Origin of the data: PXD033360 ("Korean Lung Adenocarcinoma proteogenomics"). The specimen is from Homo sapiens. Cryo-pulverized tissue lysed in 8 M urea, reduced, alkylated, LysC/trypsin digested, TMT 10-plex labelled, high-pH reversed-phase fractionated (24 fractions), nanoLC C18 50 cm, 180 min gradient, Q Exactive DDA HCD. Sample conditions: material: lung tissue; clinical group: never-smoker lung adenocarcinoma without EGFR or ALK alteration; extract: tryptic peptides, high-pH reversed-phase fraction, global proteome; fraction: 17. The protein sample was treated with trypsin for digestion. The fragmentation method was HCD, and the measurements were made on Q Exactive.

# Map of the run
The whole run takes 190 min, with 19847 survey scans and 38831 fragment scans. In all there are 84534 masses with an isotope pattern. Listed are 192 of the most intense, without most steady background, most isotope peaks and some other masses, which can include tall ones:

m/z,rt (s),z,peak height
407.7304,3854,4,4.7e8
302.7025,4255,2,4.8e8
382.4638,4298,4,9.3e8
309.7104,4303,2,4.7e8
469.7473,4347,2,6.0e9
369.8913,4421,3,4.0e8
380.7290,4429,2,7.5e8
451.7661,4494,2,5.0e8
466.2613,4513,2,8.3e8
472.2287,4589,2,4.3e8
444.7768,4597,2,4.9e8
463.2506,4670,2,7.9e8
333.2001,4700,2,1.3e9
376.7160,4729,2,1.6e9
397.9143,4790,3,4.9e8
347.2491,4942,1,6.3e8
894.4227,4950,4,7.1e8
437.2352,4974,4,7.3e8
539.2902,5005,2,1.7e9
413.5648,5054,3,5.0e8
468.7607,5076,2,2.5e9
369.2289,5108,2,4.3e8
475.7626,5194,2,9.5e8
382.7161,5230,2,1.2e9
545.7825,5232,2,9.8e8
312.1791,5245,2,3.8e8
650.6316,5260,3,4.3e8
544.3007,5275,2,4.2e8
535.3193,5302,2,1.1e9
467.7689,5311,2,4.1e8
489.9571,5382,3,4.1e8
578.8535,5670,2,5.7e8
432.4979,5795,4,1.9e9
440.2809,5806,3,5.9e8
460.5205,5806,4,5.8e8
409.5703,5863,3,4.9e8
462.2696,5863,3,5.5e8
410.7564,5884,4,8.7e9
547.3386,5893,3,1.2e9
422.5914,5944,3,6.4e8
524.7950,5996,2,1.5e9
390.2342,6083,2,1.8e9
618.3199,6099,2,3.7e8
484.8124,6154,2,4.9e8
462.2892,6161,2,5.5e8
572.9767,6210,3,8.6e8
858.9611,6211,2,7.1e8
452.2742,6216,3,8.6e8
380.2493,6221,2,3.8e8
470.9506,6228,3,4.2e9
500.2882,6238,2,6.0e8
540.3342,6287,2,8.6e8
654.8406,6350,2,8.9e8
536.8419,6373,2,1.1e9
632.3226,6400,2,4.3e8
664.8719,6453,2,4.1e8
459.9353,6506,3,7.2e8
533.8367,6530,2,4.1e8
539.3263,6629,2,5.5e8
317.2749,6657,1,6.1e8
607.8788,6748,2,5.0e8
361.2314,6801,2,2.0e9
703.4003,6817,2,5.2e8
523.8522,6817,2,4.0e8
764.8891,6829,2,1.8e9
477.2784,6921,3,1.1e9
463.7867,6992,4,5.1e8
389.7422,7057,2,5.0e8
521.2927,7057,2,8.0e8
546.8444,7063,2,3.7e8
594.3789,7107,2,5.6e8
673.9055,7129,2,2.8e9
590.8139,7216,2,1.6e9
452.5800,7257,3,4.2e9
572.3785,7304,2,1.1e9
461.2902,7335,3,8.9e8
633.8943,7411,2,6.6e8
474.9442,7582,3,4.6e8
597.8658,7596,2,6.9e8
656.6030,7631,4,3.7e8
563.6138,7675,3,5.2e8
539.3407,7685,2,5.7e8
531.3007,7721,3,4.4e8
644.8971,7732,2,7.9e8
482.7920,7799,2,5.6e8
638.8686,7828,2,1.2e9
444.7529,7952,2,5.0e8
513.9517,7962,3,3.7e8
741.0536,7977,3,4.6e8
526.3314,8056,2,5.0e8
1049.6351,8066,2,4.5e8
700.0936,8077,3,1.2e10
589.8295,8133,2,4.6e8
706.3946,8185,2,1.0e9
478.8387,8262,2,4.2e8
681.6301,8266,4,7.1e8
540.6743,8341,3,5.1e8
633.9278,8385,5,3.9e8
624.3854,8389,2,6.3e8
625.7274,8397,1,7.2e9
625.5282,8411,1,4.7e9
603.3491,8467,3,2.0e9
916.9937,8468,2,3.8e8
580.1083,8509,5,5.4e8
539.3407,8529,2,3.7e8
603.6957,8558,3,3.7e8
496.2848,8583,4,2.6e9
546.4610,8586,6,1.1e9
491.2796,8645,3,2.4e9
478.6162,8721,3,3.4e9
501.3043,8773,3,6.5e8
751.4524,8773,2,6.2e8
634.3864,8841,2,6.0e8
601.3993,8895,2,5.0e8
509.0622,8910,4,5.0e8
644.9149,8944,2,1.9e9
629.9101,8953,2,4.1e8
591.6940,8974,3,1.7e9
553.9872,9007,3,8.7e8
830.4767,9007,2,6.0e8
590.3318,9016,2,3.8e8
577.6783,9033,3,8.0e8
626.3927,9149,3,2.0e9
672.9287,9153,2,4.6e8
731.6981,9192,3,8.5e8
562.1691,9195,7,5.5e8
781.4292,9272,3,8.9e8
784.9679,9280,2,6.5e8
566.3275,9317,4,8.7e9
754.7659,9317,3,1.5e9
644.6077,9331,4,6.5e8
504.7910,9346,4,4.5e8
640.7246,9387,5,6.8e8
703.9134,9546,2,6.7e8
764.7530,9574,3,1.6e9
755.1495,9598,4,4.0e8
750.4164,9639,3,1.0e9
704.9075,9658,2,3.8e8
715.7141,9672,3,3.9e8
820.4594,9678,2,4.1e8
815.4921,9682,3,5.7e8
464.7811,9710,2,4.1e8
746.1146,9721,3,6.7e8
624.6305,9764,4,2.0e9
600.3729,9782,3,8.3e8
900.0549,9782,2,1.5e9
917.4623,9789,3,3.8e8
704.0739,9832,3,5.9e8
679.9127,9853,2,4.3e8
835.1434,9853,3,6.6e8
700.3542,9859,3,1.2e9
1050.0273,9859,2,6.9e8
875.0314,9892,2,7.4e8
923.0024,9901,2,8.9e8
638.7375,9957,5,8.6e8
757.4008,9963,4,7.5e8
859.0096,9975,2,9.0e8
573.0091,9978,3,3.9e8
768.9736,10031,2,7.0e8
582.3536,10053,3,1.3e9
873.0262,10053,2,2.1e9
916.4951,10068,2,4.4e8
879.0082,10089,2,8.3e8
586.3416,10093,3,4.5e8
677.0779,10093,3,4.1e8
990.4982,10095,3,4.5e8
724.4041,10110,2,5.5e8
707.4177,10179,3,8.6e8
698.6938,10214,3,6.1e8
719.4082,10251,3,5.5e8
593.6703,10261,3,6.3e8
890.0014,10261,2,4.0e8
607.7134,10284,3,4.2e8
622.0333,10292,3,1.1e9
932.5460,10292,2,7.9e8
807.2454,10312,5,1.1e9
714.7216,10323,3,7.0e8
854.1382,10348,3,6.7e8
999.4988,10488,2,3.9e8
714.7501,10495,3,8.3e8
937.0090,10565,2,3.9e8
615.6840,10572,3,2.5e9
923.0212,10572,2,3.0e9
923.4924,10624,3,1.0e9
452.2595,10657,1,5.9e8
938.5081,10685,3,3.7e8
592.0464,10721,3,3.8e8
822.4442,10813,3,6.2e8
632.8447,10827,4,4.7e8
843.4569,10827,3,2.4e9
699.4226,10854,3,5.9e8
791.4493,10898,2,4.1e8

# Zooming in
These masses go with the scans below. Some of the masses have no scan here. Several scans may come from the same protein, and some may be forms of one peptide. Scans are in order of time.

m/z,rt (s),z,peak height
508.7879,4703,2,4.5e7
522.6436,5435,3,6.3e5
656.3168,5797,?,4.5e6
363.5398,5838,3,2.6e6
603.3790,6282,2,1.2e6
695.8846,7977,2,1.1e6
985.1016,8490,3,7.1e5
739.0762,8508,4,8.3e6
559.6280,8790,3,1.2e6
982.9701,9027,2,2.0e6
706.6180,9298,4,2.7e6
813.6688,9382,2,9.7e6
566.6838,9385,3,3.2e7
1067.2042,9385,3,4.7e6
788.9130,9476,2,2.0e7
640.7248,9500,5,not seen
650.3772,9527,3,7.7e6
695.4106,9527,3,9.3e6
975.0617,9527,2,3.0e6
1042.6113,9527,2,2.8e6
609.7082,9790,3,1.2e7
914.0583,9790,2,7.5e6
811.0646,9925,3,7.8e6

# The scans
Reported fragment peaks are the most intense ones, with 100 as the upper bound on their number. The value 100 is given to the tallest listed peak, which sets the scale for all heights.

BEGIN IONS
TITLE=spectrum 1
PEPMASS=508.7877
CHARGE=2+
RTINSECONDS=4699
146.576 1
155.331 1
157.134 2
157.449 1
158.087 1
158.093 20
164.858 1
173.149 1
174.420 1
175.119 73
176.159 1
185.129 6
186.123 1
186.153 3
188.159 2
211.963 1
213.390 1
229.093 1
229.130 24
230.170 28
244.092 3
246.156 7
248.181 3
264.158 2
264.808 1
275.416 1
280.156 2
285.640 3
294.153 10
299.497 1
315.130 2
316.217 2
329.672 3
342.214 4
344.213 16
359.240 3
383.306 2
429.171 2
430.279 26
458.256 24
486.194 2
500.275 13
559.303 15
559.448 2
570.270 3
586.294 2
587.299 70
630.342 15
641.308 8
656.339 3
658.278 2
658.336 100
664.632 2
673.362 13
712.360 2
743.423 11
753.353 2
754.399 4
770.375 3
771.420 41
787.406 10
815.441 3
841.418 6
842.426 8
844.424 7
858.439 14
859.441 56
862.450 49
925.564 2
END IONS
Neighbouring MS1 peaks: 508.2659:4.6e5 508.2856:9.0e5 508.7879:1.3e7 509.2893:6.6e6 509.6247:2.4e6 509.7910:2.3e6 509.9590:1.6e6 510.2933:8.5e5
Top candidate: [+229.1629]-NNEALAR (prob. 99%)
What each peak is:
- 157.13: int(AL-CO)
- 158.09: y(1)-NH3
- 175.12: y(1)
- 185.13: int(AL)
- 229.13: y(2)-NH3
- 230.17: intact tag
- 244.09: int(NE)
- 246.16: y(2)
- 315.13: int(NEA)
- 316.22: a(1)
- 342.21: y(3)-NH3
- 344.21: b(1)
- 359.24: y(3)
- 430.28: y(4)
- 458.26: b(2)
- 500.28: parent-NH3^2
- 559.30: a(3)
- 570.27: b(3)-NH3
- 587.30: b(3)
- 630.34: a(4)
- 641.31: b(4)-NH3
- 656.34: y(6)-NH3
- 658.34: b(4)
- 673.36: y(6)
- 743.42: a(5)
- 754.40: b(5)-NH3
- 771.42: b(5)

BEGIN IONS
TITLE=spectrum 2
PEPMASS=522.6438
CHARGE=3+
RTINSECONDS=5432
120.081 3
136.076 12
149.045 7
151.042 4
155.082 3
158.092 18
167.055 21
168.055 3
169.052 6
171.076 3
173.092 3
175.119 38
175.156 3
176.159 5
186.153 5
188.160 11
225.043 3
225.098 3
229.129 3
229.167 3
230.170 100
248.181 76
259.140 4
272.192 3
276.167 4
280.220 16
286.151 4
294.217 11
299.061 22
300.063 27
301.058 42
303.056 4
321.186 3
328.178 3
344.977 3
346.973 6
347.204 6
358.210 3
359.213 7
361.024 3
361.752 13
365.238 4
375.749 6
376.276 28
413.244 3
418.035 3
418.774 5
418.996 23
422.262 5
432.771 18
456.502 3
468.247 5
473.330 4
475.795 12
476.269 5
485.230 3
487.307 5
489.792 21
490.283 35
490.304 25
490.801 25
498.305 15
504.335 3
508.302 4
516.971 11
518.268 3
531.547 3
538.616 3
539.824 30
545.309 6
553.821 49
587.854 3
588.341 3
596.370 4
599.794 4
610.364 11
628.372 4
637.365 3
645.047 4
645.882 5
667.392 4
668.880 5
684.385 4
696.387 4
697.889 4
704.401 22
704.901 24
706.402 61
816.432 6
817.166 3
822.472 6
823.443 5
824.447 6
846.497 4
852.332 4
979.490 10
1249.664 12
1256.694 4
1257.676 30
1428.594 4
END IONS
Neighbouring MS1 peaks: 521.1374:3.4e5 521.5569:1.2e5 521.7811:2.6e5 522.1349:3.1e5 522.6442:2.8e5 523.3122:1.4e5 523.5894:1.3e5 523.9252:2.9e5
Top candidate: [+229.1629]-K[+229.1629]YNNQLATR (prob. 99%)
What each peak is:
- 136.08: imm(Y)
- 158.09: y(1)-NH3
- 175.12: y(1)
- 230.17: intact tag
- 259.14: y(2)-NH3
- 276.17: y(2)
- 294.22: b(1)^2
- 347.20: y(3)
- 375.75: b(2)^2
- 432.77: b(3)^2
- 489.79: b(4)^2
- 516.97: parent-NH3^3
- 545.31: b(5)-NH3^2
- 553.82: b(5)^2
- 588.34: y(5)
- 610.36: b(6)^2
- 637.37: b(7)-NH3^2
- 645.88: b(7)^2
- 684.39: y(6)-H2O
- 816.43: y(7)
- 979.49: y(8)

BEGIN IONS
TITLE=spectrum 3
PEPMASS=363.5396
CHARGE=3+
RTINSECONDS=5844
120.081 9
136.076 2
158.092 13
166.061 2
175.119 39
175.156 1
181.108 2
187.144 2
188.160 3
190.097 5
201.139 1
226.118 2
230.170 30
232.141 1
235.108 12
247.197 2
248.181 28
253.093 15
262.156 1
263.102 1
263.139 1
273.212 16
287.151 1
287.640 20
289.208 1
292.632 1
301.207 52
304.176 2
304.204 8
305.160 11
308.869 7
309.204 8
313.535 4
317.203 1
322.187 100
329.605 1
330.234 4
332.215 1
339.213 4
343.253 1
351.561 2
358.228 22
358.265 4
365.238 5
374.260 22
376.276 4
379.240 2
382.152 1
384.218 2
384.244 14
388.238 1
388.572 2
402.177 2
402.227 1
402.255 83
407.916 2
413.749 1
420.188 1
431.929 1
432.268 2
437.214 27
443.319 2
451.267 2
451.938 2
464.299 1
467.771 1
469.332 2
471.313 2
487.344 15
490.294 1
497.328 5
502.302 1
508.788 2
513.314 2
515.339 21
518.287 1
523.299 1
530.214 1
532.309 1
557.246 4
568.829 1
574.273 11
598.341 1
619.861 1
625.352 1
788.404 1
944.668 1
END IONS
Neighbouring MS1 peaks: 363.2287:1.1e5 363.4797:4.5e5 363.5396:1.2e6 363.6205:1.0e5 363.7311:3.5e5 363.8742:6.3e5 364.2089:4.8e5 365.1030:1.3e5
Top candidate: [+229.1629]-ATLHDFR (prob. 99%)
What each peak is:
- 120.08: imm(F)
- 158.09: y(1)-NH3
- 175.12: y(1)
- 230.17: intact tag
- 235.11: int(DF-CO)
- 253.09: int(HD)
- 263.10: int(DF)
- 273.21: a(1)
- 287.64: y(4)^2
- 301.21: b(1)
- 304.18: y(2)-H2O
- 305.16: y(2)-NH3
- 322.19: y(2)
- 374.26: a(2)
- 384.22: b(5)^2
- 384.24: b(2)-H2O
- 402.26: b(2)
- 420.19: y(3)-NH3
- 437.21: y(3)
- 487.34: a(3)
- 497.33: b(3)-H2O
- 515.34: b(3)
- 557.25: y(4)-NH3
- 574.27: y(4)
- 788.40: y(6)

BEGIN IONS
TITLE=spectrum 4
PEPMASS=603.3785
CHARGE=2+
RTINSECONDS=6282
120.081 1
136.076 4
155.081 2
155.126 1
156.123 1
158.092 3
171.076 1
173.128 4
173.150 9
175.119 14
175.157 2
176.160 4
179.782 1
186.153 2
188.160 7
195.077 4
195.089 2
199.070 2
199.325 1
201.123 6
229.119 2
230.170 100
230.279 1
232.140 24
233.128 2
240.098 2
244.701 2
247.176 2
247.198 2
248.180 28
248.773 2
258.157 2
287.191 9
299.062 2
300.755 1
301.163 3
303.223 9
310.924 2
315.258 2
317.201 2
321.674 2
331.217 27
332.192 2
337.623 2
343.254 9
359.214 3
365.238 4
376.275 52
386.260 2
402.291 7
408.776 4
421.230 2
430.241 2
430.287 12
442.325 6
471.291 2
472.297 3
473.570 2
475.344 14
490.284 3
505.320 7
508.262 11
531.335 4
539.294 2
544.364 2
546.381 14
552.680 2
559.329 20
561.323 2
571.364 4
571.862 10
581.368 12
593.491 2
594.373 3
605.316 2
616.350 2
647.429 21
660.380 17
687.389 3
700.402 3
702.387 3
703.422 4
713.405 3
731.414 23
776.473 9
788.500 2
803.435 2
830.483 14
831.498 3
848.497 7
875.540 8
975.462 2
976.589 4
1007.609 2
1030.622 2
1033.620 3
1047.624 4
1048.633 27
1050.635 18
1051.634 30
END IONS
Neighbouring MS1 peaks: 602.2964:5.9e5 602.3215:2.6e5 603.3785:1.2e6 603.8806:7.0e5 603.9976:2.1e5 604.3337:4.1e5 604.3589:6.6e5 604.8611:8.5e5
Top candidate: [+229.1629]-TVETAVK[+229.1629] (prob. 85%)
What each peak is:
- 230.17: intact tag
- 303.22: a(1)
- 331.22: b(1)
- 376.28: y(1)
- 402.29: a(2)
- 430.29: b(2)
- 475.34: y(2)
- 531.34: a(3)
- 546.38: y(3)
- 559.33: b(3)
- 594.37: parent-H2O^2
- 647.43: y(4)
- 660.38: b(4)
- 703.42: a(5)
- 713.41: b(5)-H2O
- 731.41: b(5)
- 776.47: y(5)
- 830.48: b(6)
- 875.54: y(6)

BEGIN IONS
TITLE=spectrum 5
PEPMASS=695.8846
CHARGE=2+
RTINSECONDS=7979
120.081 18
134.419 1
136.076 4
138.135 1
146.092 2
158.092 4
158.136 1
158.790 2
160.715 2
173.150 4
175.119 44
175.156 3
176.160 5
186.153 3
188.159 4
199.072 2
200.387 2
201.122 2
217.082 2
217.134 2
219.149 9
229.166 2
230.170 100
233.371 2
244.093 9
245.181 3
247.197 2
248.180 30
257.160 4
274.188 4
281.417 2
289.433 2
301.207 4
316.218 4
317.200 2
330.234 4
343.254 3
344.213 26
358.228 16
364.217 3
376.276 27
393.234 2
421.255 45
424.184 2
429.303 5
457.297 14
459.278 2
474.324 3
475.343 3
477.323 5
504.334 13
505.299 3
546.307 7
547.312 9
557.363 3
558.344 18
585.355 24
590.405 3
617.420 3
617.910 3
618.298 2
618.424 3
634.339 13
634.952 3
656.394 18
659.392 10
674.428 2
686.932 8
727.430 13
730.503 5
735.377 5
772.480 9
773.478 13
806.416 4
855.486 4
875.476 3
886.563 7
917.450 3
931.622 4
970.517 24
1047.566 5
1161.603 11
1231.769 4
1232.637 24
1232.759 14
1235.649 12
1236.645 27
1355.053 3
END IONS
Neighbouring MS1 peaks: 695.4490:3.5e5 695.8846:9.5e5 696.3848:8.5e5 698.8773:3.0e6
Top candidate: [+229.1629]-NLQAAQDFVR (prob. 99%)
What each peak is:
- 120.08: imm(F)
- 158.09: y(1)-NH3
- 175.12: y(1)
- 230.17: intact tag
- 257.16: y(2)-NH3
- 274.19: y(2)
- 316.22: a(1)
- 344.21: b(1)
- 421.26: y(3)
- 429.30: a(2)
- 457.30: b(2)
- 557.36: a(3)
- 585.36: b(3)
- 656.39: b(4)
- 727.43: b(5)
- 735.38: y(6)
- 806.42: y(7)
- 855.49: b(6)
- 917.45: y(8)-NH3
- 970.52: b(7)
- 1047.57: y(9)

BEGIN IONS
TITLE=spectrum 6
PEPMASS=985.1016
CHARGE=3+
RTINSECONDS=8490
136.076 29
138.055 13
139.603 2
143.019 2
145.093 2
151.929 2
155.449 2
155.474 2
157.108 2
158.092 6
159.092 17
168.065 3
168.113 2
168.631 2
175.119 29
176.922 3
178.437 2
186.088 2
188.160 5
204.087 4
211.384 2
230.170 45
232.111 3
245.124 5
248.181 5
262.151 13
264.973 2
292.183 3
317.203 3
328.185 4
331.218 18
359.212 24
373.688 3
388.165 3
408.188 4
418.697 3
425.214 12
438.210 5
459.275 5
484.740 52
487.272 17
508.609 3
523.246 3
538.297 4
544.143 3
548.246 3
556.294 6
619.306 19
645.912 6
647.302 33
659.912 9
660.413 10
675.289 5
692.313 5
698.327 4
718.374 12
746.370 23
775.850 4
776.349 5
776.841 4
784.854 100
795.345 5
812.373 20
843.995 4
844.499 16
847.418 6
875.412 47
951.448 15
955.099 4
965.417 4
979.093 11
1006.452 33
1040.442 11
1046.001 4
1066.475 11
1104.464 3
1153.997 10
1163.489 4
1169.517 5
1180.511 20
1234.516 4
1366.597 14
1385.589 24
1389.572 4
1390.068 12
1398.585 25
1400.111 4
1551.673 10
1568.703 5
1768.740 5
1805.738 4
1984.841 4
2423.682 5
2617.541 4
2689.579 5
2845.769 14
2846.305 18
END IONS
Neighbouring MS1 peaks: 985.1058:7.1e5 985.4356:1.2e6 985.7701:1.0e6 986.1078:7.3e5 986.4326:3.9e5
Top candidate: [+229.1629]-EQC[+57.0215]VEMYTDGQWNDRNC[+57.0215]LYSR (prob. 99%)
What each peak is:
- 136.08: imm(Y)
- 157.11: y(1)-H2O
- 158.09: y(1)-NH3
- 159.09: imm(W)
- 175.12: y(1)
- 186.09: int(GQ)
- 230.17: intact tag
- 245.12: y(2)-NH3
- 262.15: y(2)
- 331.22: a(1)
- 359.21: b(1)
- 388.17: int(QC[+57.0215]V)
- 408.19: y(3)-NH3
- 425.21: y(3)
- 459.28: a(2)
- 484.74: y(7)^2
- 487.27: b(2)
- 538.30: y(4)
- 619.31: a(3)
- 647.30: b(3)
- 692.31: y(10)^2
- 698.33: y(5)
- 718.37: a(4)
- 746.37: b(4)
- 775.85: y(12)-H2O^2
- 776.35: y(12)-H2O^2 iso1
- 784.85: y(12)^2
- 795.35: y(6)-NH3
- 812.37: y(6)
- 847.42: a(5)
- 875.41: b(5)
- 951.45: y(7)-NH3
- 965.42: y(15)-H2O^2
- 979.09: parent-H2O^3
- 1006.45: b(6)
- 1066.48: y(8)-NH3
- 1104.46: y(17)^2
- 1154.00: y(18)^2
- 1169.52: b(7)
- 1180.51: y(9)-NH3
- 1366.60: y(10)-NH3
- 1385.59: b(9)
- 1551.67: y(12)-NH3
- 1568.70: y(12)

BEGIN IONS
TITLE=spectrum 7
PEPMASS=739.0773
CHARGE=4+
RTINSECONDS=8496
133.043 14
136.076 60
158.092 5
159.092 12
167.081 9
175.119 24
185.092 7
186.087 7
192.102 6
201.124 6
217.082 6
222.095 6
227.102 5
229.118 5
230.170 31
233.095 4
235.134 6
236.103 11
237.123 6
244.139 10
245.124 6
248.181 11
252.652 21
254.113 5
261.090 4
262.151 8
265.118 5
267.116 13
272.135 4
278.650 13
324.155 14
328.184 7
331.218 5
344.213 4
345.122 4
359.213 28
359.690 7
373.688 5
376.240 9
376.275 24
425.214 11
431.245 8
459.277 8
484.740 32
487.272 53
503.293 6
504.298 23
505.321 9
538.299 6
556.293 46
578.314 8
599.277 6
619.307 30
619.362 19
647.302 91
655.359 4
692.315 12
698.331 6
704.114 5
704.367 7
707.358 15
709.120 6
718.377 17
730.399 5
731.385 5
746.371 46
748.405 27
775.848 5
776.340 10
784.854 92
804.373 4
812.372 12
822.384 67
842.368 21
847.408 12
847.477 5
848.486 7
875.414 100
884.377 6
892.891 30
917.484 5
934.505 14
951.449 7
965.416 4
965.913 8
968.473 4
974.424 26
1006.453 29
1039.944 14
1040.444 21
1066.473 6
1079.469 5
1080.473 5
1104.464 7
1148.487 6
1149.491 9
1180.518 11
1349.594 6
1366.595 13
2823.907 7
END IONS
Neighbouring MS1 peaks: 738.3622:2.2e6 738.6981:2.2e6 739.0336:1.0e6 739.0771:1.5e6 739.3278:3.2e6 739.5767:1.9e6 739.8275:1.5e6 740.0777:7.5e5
Same neutral mass as scan 6, at another charge and at about the same time. The peaks in common include that scan's y(3), y(4), y(5), y(6), y(7)^2, y(10)^2, y(12)^2 and y(17)^2.
Top candidate: [+229.1629]-EQC[+57.0215]VEMYTDGQWNDRNC[+57.0215]LYSR (prob. 99%)
What each peak is:
- 133.04: imm(C(cam))
- 136.08: imm(Y)
- 158.09: y(1)-NH3
- 159.09: imm(W)
- 175.12: y(1)
- 186.09: int(GQ)
- 201.12: int(VE-CO)
- 217.08: int(TD)
- 229.12: int(VE)
- 230.17: intact tag
- 233.10: int(EM-CO)
- 237.12: int(YT-CO)
- 244.14: y(2)-H2O
- 245.12: y(2)-NH3
- 261.09: int(EM)
- 262.15: y(2)
- 265.12: int(YT)
- 272.14: int(DR)
- 331.22: a(1)
- 359.21: b(1)
- 425.21: y(3)
- 459.28: a(2)
- 484.74: y(7)^2
- 487.27: b(2)
- 538.30: y(4)
- 599.28: y(9)^2
- 619.31: a(3)
- 647.30: b(3)
- 692.32: y(10)^2
- 698.33: y(5)
- 718.38: a(4)
- 746.37: b(4)
- 775.85: y(12)-H2O^2
- 776.34: y(12)-NH3^2
- 784.85: y(12)^2
- 812.37: y(6)
- 842.37: y(13)^2
- 875.41: b(5)
- 884.38: y(14)-NH3^2
- 892.89: y(14)^2
- 951.45: y(7)-NH3
- 965.42: y(15)-H2O^2
- 965.91: y(15)-NH3^2
- 968.47: y(7)
- 974.42: y(15)^2
- 1006.45: b(6)
- 1039.94: y(16)^2
- 1040.44: y(16)^2 iso1
- 1066.47: y(8)-NH3
- 1104.46: y(17)^2
- 1180.52: y(9)-NH3
- 1366.60: y(10)-NH3
Apparently also in the isolation window: [+229.1629]-NSFEDPC[+57.0215]SLSVENEK[+229.1629] (3+, m/z 738.36): y(1) 376.28, b(2) 431.25, y(2) 505.32, b(3) 578.31, y(3) 619.36, b(4) 707.36, y(4) 748.41, b(5) 822.38, y(5) 847.48, y(6) 934.51, b(7) 1079.47

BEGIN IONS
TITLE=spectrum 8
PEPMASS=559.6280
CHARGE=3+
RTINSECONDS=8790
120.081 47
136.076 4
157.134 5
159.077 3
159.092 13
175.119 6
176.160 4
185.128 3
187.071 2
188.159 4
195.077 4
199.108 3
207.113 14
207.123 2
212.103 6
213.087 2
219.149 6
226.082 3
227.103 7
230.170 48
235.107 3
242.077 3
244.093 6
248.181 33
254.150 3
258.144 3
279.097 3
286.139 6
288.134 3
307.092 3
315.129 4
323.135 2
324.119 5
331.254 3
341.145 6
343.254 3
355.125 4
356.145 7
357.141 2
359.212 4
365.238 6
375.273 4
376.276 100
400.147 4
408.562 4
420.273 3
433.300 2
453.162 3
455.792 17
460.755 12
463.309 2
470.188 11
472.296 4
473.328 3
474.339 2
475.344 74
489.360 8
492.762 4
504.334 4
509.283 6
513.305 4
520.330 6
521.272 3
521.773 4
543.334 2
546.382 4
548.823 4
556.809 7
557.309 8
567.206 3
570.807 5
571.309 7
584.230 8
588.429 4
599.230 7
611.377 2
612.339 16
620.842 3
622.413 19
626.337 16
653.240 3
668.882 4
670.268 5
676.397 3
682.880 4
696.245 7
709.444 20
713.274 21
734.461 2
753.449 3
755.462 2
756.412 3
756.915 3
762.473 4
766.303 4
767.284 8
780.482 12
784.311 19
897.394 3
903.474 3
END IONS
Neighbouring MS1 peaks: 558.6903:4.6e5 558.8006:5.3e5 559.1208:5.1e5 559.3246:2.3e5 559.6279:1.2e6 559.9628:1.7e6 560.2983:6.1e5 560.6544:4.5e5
Top candidate: NPEENEAIASFVK[+229.1629] (prob. 99%)
What each peak is:
- 120.08: imm(F)
- 157.13: int(AI-CO)
- 159.08: int(AS)
- 185.13: int(AI)
- 195.08: b(2)-NH3
- 199.11: int(PE-CO)
- 207.11: int(SF-CO)
- 212.10: b(2)
- 226.08: int(EN-H2O)
- 227.10: int(PE)
- 230.17: intact tag
- 235.11: int(SF)
- 244.09: int(EN)
- 315.13: int(NEA)
- 323.14: b(3)-H2O
- 324.12: b(3)-NH3
- 341.15: b(3)
- 356.15: int(PEE)
- 376.28: y(1)
- 453.16: b(4)-NH3
- 470.19: b(4)
- 475.34: y(2)
- 567.21: b(5)-NH3
- 584.23: b(5)
- 599.23: int(PEENE)
- 622.41: y(3)
- 670.27: int(PEENEA)
- 696.25: b(6)-NH3
- 709.44: y(4)
- 713.27: b(6)
- 762.47: y(5)-H2O
- 766.30: b(7)-H2O
- 767.28: b(7)-NH3
- 780.48: y(5)
- 784.31: b(7)
- 897.39: b(8)

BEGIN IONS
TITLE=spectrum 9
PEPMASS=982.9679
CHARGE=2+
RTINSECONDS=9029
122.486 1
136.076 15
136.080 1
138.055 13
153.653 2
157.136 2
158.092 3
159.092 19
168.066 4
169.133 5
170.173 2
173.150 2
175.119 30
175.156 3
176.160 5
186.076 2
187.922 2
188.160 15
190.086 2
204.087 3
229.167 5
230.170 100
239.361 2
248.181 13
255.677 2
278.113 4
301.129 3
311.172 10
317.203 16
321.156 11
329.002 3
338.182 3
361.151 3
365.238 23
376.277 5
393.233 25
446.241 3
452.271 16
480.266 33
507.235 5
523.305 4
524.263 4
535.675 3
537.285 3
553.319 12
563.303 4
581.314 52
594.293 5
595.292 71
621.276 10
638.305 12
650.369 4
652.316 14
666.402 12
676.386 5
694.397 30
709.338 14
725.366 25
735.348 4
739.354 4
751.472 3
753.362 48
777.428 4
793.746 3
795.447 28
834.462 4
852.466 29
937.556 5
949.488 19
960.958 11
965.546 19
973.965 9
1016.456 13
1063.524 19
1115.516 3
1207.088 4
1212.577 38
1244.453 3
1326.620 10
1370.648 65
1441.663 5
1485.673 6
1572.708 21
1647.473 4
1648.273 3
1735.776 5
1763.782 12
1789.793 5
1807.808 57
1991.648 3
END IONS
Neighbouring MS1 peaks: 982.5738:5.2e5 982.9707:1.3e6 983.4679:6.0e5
Top candidate: [+229.1629]-YSDGTPVNYTNWYR (prob. 99%)
What each peak is:
- 136.08: imm(Y)
- 158.09: y(1)-NH3
- 159.09: imm(W)
- 175.12: y(1)
- 230.17: intact tag
- 278.11: int(NY)
- 301.13: int(NW)
- 311.17: int(PVN)
- 321.16: y(2)-NH3
- 338.18: y(2)
- 365.24: a(1)
- 393.23: b(1)
- 452.27: a(2)
- 480.27: b(2)
- 507.24: y(3)-NH3
- 524.26: y(3)
- 595.29: b(3)
- 621.28: y(4)-NH3
- 638.31: y(4)
- 652.32: b(4)
- 725.37: a(5)
- 735.35: b(5)-H2O
- 739.35: y(5)
- 753.36: b(5)
- 949.49: b(7)
- 973.97: parent-H2O^2
- 1016.46: y(7)
- 1063.52: b(8)
- 1115.52: y(8)
- 1212.58: y(9)
- 1370.65: y(11)
- 1441.66: b(11)
- 1485.67: y(12)
- 1572.71: y(13)

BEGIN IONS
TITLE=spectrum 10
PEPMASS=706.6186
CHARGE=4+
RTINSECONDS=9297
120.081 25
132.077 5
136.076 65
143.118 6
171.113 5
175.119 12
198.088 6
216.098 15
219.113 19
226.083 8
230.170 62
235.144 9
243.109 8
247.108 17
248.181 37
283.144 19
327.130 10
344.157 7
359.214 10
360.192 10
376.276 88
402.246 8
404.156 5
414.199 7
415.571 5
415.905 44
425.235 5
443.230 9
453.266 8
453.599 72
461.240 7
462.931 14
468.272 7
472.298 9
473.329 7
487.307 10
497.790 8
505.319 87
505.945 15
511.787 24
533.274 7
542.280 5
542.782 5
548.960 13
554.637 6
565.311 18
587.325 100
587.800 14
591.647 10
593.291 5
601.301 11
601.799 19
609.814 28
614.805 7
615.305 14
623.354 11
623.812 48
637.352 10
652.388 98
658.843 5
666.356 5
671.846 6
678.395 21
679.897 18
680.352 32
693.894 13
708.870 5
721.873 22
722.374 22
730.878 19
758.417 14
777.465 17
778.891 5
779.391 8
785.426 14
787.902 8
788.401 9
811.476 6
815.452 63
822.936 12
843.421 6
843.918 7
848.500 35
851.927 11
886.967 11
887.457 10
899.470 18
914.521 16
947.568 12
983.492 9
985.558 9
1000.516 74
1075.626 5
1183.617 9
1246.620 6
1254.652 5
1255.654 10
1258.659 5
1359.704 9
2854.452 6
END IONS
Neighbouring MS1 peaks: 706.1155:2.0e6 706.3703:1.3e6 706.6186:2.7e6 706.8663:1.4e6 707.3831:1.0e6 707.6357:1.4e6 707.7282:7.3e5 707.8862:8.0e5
Top candidate: [+229.1629]-ELDPTNM[+15.9949]TYITNQAAVYFEK[+229.1629] as its M+1 isotope (prob. 85%)
What each peak is:
- 120.08: imm(F)
- 136.08: imm(Y)
- 230.17: intact tag
- 344.16: int(TNQ)
- 359.21: b(1)
- 376.28: y(1)
- 472.30: b(2)
- 487.31: y(2)-H2O
- 505.32: y(2)
- 587.33: b(3)
- 652.39: y(3)
- 785.43: b(5)
- 815.45: y(4)
- 899.47: b(6)
- 914.52: y(5)
- 985.56: y(6)
- 1246.62: b(9)-CH4SO
- 1359.70: b(10)-CH4SO

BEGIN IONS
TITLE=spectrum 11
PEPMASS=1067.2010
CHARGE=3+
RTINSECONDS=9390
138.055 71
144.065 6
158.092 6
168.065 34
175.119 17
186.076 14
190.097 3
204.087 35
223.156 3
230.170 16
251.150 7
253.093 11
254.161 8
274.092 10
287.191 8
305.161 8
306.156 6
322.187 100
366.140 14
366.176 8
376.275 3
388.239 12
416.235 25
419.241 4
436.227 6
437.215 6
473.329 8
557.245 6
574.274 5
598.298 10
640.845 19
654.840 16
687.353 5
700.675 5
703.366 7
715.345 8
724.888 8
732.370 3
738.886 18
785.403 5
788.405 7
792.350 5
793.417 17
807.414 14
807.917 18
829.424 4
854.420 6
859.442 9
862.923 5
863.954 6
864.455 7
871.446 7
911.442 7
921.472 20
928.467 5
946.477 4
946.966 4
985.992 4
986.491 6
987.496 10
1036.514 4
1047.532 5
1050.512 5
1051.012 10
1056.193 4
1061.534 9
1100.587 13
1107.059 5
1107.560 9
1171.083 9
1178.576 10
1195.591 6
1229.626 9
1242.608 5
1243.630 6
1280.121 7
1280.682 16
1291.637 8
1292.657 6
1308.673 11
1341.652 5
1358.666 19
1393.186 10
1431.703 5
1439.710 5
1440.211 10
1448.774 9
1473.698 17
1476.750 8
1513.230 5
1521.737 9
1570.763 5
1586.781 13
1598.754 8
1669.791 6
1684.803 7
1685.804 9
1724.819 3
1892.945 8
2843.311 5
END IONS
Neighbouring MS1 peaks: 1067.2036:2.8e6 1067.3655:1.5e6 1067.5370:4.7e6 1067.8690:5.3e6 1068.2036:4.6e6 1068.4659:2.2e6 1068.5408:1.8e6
Relative to scan 3, the neutral mass is about 2110.98 Da heavier. Shared peaks include that scan's y(1), y(2), y(3), y(4) and y(6). Shifted by that mass, divided by the ion's charge: scan 3's b(5)^2 to 1439.71 (b(25)^2 here).
Top candidate: [+229.1629]-GEP[+15.9949]GERGPP[+15.9949]GLPAHLDEELQATLHDFR (prob. 65%)
What each peak is:
- 158.09: y(1)-NH3
- 175.12: y(1)
- 223.16: int(HL-CO)
- 230.17: intact tag
- 251.15: int(HL)
- 253.09: int(HD)
- 287.19: b(1)
- 305.16: y(2)-NH3
- 306.16: int(PAH)
- 322.19: y(2)
- 366.18: int(HLD)
- 388.24: a(2)
- 416.24: b(2)
- 419.24: int(LPAH)
- 436.23: b(6)^2
- 437.22: y(3)
- 557.25: y(4)-NH3
- 574.27: y(4)
- 598.30: b(10)^2
- 654.84: b(11)^2
- 687.35: y(5)
- 703.37: b(12)^2
- 715.35: b(5)
- 738.89: b(13)^2
- 788.41: y(6)
- 807.41: b(14)^2
- 807.92: b(14)^2 iso1
- 854.42: b(6)-NH3
- 859.44: y(7)
- 863.95: b(15)^2
- 864.46: b(15)^2 iso1
- 871.45: b(6)
- 911.44: b(7)-NH3
- 921.47: b(16)^2
- 928.47: b(7)
- 985.99: b(17)^2
- 986.49: b(17)^2 iso1
- 987.50: y(8)
- 1050.51: b(18)^2
- 1051.01: b(18)^2 iso1
- 1061.53: parent-NH3^3
- 1100.59: y(9)
- 1107.06: b(19)^2
- 1107.56: b(19)^2 iso1
- 1171.08: b(20)^2
- 1195.59: b(10)
- 1229.63: y(10)
- 1280.68: a(11)
- 1291.64: b(11)-NH3
- 1308.67: b(11)
- 1341.65: y(11)-NH3
- 1358.67: y(11)
- 1439.71: b(25)^2
- 1440.21: b(25)^2 iso1
- 1448.77: a(13)
- 1473.70: y(12)
- 1476.75: b(13)
- 1586.78: y(13)

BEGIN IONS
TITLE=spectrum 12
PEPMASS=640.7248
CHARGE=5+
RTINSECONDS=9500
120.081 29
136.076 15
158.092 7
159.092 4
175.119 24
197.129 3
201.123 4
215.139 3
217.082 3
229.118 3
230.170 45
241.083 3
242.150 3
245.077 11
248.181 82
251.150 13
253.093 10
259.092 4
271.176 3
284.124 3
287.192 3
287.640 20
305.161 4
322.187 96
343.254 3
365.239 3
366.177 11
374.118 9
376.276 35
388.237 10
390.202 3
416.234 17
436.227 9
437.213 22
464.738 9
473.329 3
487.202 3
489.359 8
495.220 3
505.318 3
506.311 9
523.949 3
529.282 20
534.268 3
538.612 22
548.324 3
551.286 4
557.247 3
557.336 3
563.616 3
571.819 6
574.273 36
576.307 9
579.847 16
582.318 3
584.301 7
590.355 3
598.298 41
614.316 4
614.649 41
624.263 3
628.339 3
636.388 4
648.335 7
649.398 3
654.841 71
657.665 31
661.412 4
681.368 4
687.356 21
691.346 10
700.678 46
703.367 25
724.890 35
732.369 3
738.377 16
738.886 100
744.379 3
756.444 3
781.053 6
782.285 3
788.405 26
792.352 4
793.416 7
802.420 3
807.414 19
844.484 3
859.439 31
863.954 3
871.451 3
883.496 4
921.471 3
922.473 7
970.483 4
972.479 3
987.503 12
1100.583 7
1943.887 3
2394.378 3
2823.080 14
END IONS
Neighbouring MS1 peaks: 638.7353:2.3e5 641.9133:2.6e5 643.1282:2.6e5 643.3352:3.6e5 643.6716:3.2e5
Relative to scan 3, this peptide measures about 2110.99 Da heavier. Shared peaks include that scan's y(1), y(2), y(3), y(4), y(4)^2 and y(6).
Top candidate: [+229.1629]-GEP[+15.9949]GERGPP[+15.9949]GLPAHLDEELQATLHDFR (prob. 70%)
What each peak is:
- 120.08: imm(F)
- 158.09: y(1)-NH3
- 175.12: y(1)
- 197.13: int(TL-H2O)
- 201.12: int(LD-CO)
- 215.14: int(TL)
- 217.08: int(DE-CO)
- 229.12: int(LD)
- 230.17: intact tag
- 241.08: int(EE-H2O)
- 242.15: int(LQ)
- 245.08: int(DE)
- 251.15: int(HL)
- 253.09: int(HD)
- 259.09: int(EE)
- 287.19: b(1)
- 287.64: y(4)^2
- 305.16: y(2)-NH3
- 322.19: y(2)
- 366.18: int(HLD)
- 374.12: int(DEE)
- 388.24: a(2)
- 416.23: b(2)
- 436.23: b(6)^2
- 437.21: y(3)
- 464.74: b(7)^2
- 487.20: int(LDEE)
- 495.22: int(HLDE)
- 529.28: b(3)
- 534.27: int(PAHLD)
- 538.61: b(14)^3
- 557.25: y(4)-NH3
- 574.27: y(4)
- 576.31: b(15)^3
- 598.30: b(10)^2
- 614.65: b(16)^3
- 654.84: b(11)^2
- 657.67: b(17)^3
- 687.36: y(5)
- 700.68: b(18)^3
- 703.37: b(12)^2
- 738.38: b(19)^3
- 738.89: b(13)^2
- 781.05: b(20)^3
- 788.41: y(6)
- 807.41: b(14)^2
- 859.44: y(7)
- 863.95: b(15)^2
- 871.45: b(6)
- 921.47: b(16)^2
- 970.48: y(8)-NH3
- 987.50: y(8)
- 1100.58: y(9)

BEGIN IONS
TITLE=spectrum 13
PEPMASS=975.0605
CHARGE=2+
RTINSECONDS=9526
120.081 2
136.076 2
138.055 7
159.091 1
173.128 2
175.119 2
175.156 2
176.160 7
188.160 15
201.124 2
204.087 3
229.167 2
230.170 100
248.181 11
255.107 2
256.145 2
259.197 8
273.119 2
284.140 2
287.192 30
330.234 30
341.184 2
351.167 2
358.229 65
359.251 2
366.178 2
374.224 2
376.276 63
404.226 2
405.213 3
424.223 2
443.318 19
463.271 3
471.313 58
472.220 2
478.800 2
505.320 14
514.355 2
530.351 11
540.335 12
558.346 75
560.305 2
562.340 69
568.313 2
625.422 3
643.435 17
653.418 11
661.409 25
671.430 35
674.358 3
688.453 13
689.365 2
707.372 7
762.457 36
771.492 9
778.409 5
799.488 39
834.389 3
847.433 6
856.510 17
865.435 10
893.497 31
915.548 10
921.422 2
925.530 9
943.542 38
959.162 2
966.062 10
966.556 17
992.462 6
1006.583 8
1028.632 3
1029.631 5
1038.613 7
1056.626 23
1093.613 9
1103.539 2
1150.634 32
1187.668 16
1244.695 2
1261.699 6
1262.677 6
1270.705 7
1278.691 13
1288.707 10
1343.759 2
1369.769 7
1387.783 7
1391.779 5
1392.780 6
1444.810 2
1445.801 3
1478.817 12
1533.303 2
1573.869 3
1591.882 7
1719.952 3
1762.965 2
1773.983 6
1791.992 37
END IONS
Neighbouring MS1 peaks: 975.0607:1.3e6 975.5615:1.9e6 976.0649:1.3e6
Top candidate: [+229.1629]-GALSLQGSIMTVGEK[+229.1629] (prob. 99%)
What each peak is:
- 173.13: int(LS-CO)
- 201.12: int(LS)
- 230.17: intact tag
- 255.11: int(QGS-H2O)
- 259.20: a(1)
- 273.12: int(QGS)
- 287.19: b(1)
- 330.23: a(2)
- 358.23: b(2)
- 359.25: y(1)-NH3
- 376.28: y(1)
- 443.32: a(3)
- 471.31: b(3)
- 505.32: y(2)
- 530.35: a(4)
- 540.34: b(4)-H2O
- 558.35: b(4)
- 562.34: y(3)
- 643.44: a(5)
- 653.42: b(5)-H2O
- 661.41: y(4)
- 671.43: b(5)
- 762.46: y(5)
- 771.49: a(6)
- 799.49: b(6)
- 856.51: b(7)
- 893.50: y(6)
- 915.55: a(8)
- 925.53: b(8)-H2O
- 943.54: b(8)
- 966.06: parent-H2O^2
- 966.56: parent-NH3^2
- 1006.58: y(7)
- 1028.63: a(9)
- 1038.61: b(9)-H2O
- 1056.63: b(9)
- 1093.61: y(8)
- 1150.63: y(9)
- 1187.67: b(10)
- 1270.71: b(11)-H2O
- 1278.69: y(10)
- 1288.71: b(11)
- 1369.77: b(12)-H2O
- 1387.78: b(12)
- 1391.78: y(11)
- 1392.78: y(11) iso1
- 1444.81: b(13)
- 1445.80: b(13) iso1
- 1478.82: y(12)
- 1591.88: y(13)

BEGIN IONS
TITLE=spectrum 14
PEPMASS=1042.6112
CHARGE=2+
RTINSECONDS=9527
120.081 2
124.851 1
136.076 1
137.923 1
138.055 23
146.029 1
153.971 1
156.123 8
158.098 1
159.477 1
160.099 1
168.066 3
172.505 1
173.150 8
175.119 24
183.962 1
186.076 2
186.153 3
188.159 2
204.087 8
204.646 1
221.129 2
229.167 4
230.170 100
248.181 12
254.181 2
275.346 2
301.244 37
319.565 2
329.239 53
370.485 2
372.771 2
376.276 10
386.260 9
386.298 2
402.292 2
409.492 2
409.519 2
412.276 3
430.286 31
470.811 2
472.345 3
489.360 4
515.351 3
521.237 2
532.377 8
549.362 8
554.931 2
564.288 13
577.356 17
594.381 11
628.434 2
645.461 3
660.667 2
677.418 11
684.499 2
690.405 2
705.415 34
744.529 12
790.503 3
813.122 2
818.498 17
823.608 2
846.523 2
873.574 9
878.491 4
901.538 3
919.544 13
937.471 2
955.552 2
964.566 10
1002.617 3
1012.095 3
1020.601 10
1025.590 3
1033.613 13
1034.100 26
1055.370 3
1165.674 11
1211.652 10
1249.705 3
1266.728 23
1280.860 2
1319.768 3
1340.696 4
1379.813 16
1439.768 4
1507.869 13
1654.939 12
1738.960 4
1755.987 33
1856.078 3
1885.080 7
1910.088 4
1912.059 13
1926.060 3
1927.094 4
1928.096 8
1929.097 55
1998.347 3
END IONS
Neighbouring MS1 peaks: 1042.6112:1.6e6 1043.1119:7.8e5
Top candidate: [+229.1629]-VTFQLTYEEVLK[+229.1629]R (prob. 99%)
What each peak is:
- 120.08: imm(F)
- 136.08: imm(Y)
- 175.12: y(1)
- 230.17: intact tag
- 301.24: a(1)
- 329.24: b(1)
- 402.29: a(2)
- 412.28: b(2)-H2O
- 430.29: b(2)
- 515.35: y(2)-NH3
- 532.38: y(2)
- 549.36: a(3)
- 577.36: b(3)
- 628.43: y(3)-NH3
- 645.46: y(3)
- 677.42: a(4)
- 690.41: y(9)^2
- 705.42: b(4)
- 744.53: y(4)
- 790.50: a(5)
- 818.50: b(5)
- 873.57: y(5)
- 878.49: y(12)^2
- 901.54: b(6)-H2O
- 919.54: b(6)
- 955.55: b(12)^2
- 1002.62: y(6)
- 1033.61: parent-H2O^2
- 1034.10: parent-NH3^2
- 1165.67: y(7)
- 1211.65: b(8)
- 1249.71: y(8)-NH3
- 1266.73: y(8)
- 1340.70: b(9)
- 1379.81: y(9)
- 1439.77: b(10)
- 1507.87: y(10)
- 1654.94: y(11)
- 1738.96: y(12)-NH3
- 1755.99: y(12)

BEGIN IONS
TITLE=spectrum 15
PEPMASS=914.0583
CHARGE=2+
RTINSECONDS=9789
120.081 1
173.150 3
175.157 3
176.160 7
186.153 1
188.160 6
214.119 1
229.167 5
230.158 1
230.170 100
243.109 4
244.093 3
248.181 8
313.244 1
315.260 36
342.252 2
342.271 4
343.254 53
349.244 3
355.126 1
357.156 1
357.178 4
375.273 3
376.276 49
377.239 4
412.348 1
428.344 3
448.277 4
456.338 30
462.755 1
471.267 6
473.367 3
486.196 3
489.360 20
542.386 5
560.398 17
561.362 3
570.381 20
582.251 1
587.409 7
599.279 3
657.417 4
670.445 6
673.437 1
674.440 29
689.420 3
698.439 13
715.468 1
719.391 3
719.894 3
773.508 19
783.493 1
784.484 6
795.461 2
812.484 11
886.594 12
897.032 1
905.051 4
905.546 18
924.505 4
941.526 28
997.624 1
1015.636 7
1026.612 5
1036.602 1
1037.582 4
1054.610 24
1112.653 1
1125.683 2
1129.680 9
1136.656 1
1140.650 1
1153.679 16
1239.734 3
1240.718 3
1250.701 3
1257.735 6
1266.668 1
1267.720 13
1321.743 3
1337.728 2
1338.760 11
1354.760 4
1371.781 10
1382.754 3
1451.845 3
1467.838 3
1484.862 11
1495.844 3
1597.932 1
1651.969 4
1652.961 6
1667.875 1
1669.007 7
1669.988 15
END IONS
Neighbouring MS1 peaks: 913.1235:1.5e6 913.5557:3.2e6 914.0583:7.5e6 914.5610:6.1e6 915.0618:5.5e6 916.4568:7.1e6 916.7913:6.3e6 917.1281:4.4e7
Top candidate: [+229.1629]-ILNQNELVNALK[+229.1629] (prob. 99%)
What each peak is:
- 214.12: int(VN)
- 230.17: intact tag
- 243.11: int(NQ)
- 244.09: int(NE)
- 315.26: a(1)
- 343.25: b(1)
- 357.18: int(NEL)
- 376.28: y(1)
- 428.34: a(2)
- 456.34: b(2)
- 486.20: int(NQNE)
- 489.36: y(2)
- 542.39: a(3)
- 560.40: y(3)
- 570.38: b(3)
- 657.42: y(4)-NH3
- 670.45: a(4)
- 674.44: y(4)
- 698.44: b(4)
- 773.51: y(5)
- 784.48: a(5)
- 795.46: b(5)-NH3
- 812.48: b(5)
- 886.59: y(6)
- 905.05: parent-H2O^2
- 905.55: parent-NH3^2
- 924.51: b(6)-NH3
- 941.53: b(6)
- 997.62: y(7)-H2O
- 1015.64: y(7)
- 1026.61: a(7)
- 1036.60: b(7)-H2O
- 1037.58: b(7)-NH3
- 1054.61: b(7)
- 1112.65: y(8)-NH3
- 1125.68: a(8)
- 1129.68: y(8)
- 1136.66: b(8)-NH3
- 1153.68: b(8)
- 1239.73: y(9)-H2O
- 1240.72: y(9)-NH3
- 1250.70: b(9)-NH3
- 1257.74: y(9)
- 1267.72: b(9)
- 1321.74: b(10)-NH3
- 1338.76: b(10)
- 1354.76: y(10)-NH3
- 1371.78: y(10)
- 1451.85: b(11)
- 1467.84: y(11)-NH3
- 1484.86: y(11)

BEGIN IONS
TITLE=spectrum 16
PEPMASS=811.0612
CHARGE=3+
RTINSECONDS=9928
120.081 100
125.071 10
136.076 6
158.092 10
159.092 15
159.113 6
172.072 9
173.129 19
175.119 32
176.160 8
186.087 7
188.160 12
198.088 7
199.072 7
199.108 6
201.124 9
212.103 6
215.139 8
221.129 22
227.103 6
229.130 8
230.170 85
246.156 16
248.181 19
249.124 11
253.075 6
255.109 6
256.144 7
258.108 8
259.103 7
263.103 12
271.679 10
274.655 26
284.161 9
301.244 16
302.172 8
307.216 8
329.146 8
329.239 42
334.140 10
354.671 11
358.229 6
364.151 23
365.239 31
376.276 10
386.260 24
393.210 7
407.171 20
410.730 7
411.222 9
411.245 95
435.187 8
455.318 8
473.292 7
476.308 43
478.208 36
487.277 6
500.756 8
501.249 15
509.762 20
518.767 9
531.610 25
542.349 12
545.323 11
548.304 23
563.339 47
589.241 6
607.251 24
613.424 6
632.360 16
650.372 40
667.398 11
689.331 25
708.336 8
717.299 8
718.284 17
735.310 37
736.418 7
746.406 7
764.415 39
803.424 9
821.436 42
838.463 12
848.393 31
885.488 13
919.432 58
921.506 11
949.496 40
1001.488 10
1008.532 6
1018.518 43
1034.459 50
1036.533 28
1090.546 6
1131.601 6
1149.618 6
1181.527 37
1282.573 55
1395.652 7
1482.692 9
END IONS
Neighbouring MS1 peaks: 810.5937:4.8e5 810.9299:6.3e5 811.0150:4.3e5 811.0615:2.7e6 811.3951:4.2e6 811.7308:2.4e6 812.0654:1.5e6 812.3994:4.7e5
Top candidate: none found

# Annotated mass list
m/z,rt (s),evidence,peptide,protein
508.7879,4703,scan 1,[+229.1629]-NNEALAR,ITGAV
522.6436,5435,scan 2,[+229.1629]-K[+229.1629]YNNQLATR,ITGAV
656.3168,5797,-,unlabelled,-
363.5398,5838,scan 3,[+229.1629]-ATLHDFR,SFTPA1 (or a close relative)
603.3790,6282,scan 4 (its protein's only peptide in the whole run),[+229.1629]-TVETAVK[+229.1629],MPEG1 (rests on one peptide)
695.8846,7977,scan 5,[+229.1629]-NLQAAQDFVR,ITIH1
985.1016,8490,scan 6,[+229.1629]-EQC[+57.0215]VEMYTDGQWNDRNC[+57.0215]LYSR,SFTPA1 (or a close relative)
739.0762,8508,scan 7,[+229.1629]-EQC[+57.0215]VEMYTDGQWNDRNC[+57.0215]LYSR,SFTPA1 (or a close relative)
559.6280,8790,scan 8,NPEENEAIASFVK[+229.1629],SFTPA1 (or a close relative)
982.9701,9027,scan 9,[+229.1629]-YSDGTPVNYTNWYR,SFTPA1 (or a close relative)
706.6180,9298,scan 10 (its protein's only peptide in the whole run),[+229.1629]-ELDPTNM[+15.9949]TYITNQAAVYFEK[+229.1629] as its M+1 isotope,STIP1 (rests on one peptide)
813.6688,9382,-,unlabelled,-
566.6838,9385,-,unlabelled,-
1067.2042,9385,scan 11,[+229.1629]-GEP[+15.9949]GERGPP[+15.9949]GLPAHLDEELQATLHDFR (uncertain),"SFTPA1, if the peptide is right"
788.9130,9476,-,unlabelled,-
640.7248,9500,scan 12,[+229.1629]-GEP[+15.9949]GERGPP[+15.9949]GLPAHLDEELQATLHDFR (uncertain),"SFTPA1, if the peptide is right"
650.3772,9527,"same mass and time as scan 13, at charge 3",[+229.1629]-GALSLQGSIMTVGEK[+229.1629],SFTPA1 (or a close relative)
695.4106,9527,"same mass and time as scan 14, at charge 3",[+229.1629]-VTFQLTYEEVLK[+229.1629]R,ITIH1
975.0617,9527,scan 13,[+229.1629]-GALSLQGSIMTVGEK[+229.1629],SFTPA1 (or a close relative)
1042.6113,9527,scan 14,[+229.1629]-VTFQLTYEEVLK[+229.1629]R,ITIH1
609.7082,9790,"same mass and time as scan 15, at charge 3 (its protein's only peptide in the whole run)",[+229.1629]-ILNQNELVNALK[+229.1629],EOGT (rests on one peptide)
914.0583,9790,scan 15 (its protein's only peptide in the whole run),[+229.1629]-ILNQNELVNALK[+229.1629],EOGT (rests on one peptide)
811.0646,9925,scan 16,unlabelled,-

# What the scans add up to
- Scans 1 and 2: 2 peptides of Integrin alpha-V (ITGAV, P06756). These scans cover residues 233-241 and 689-695 of its 1048 residues.
- Scans 3, 6, 7, 8, 9 and 13: 5 peptides of Pulmonary surfactant-associated protein A1 (SFTPA1, Q8IWL2). These scans cover residues 109-115, 123-137, 167-179, 200-213 and 222-242 of its 248 residues. Each could also come from a close relative. Scans 11 and 12 may belong here too.
- Scans 5 and 14: 2 peptides of Inter-alpha-trypsin inhibitor heavy chain H1 (ITIH1, P19827). These scans cover residues 158-170 and 351-360 of its 911 residues.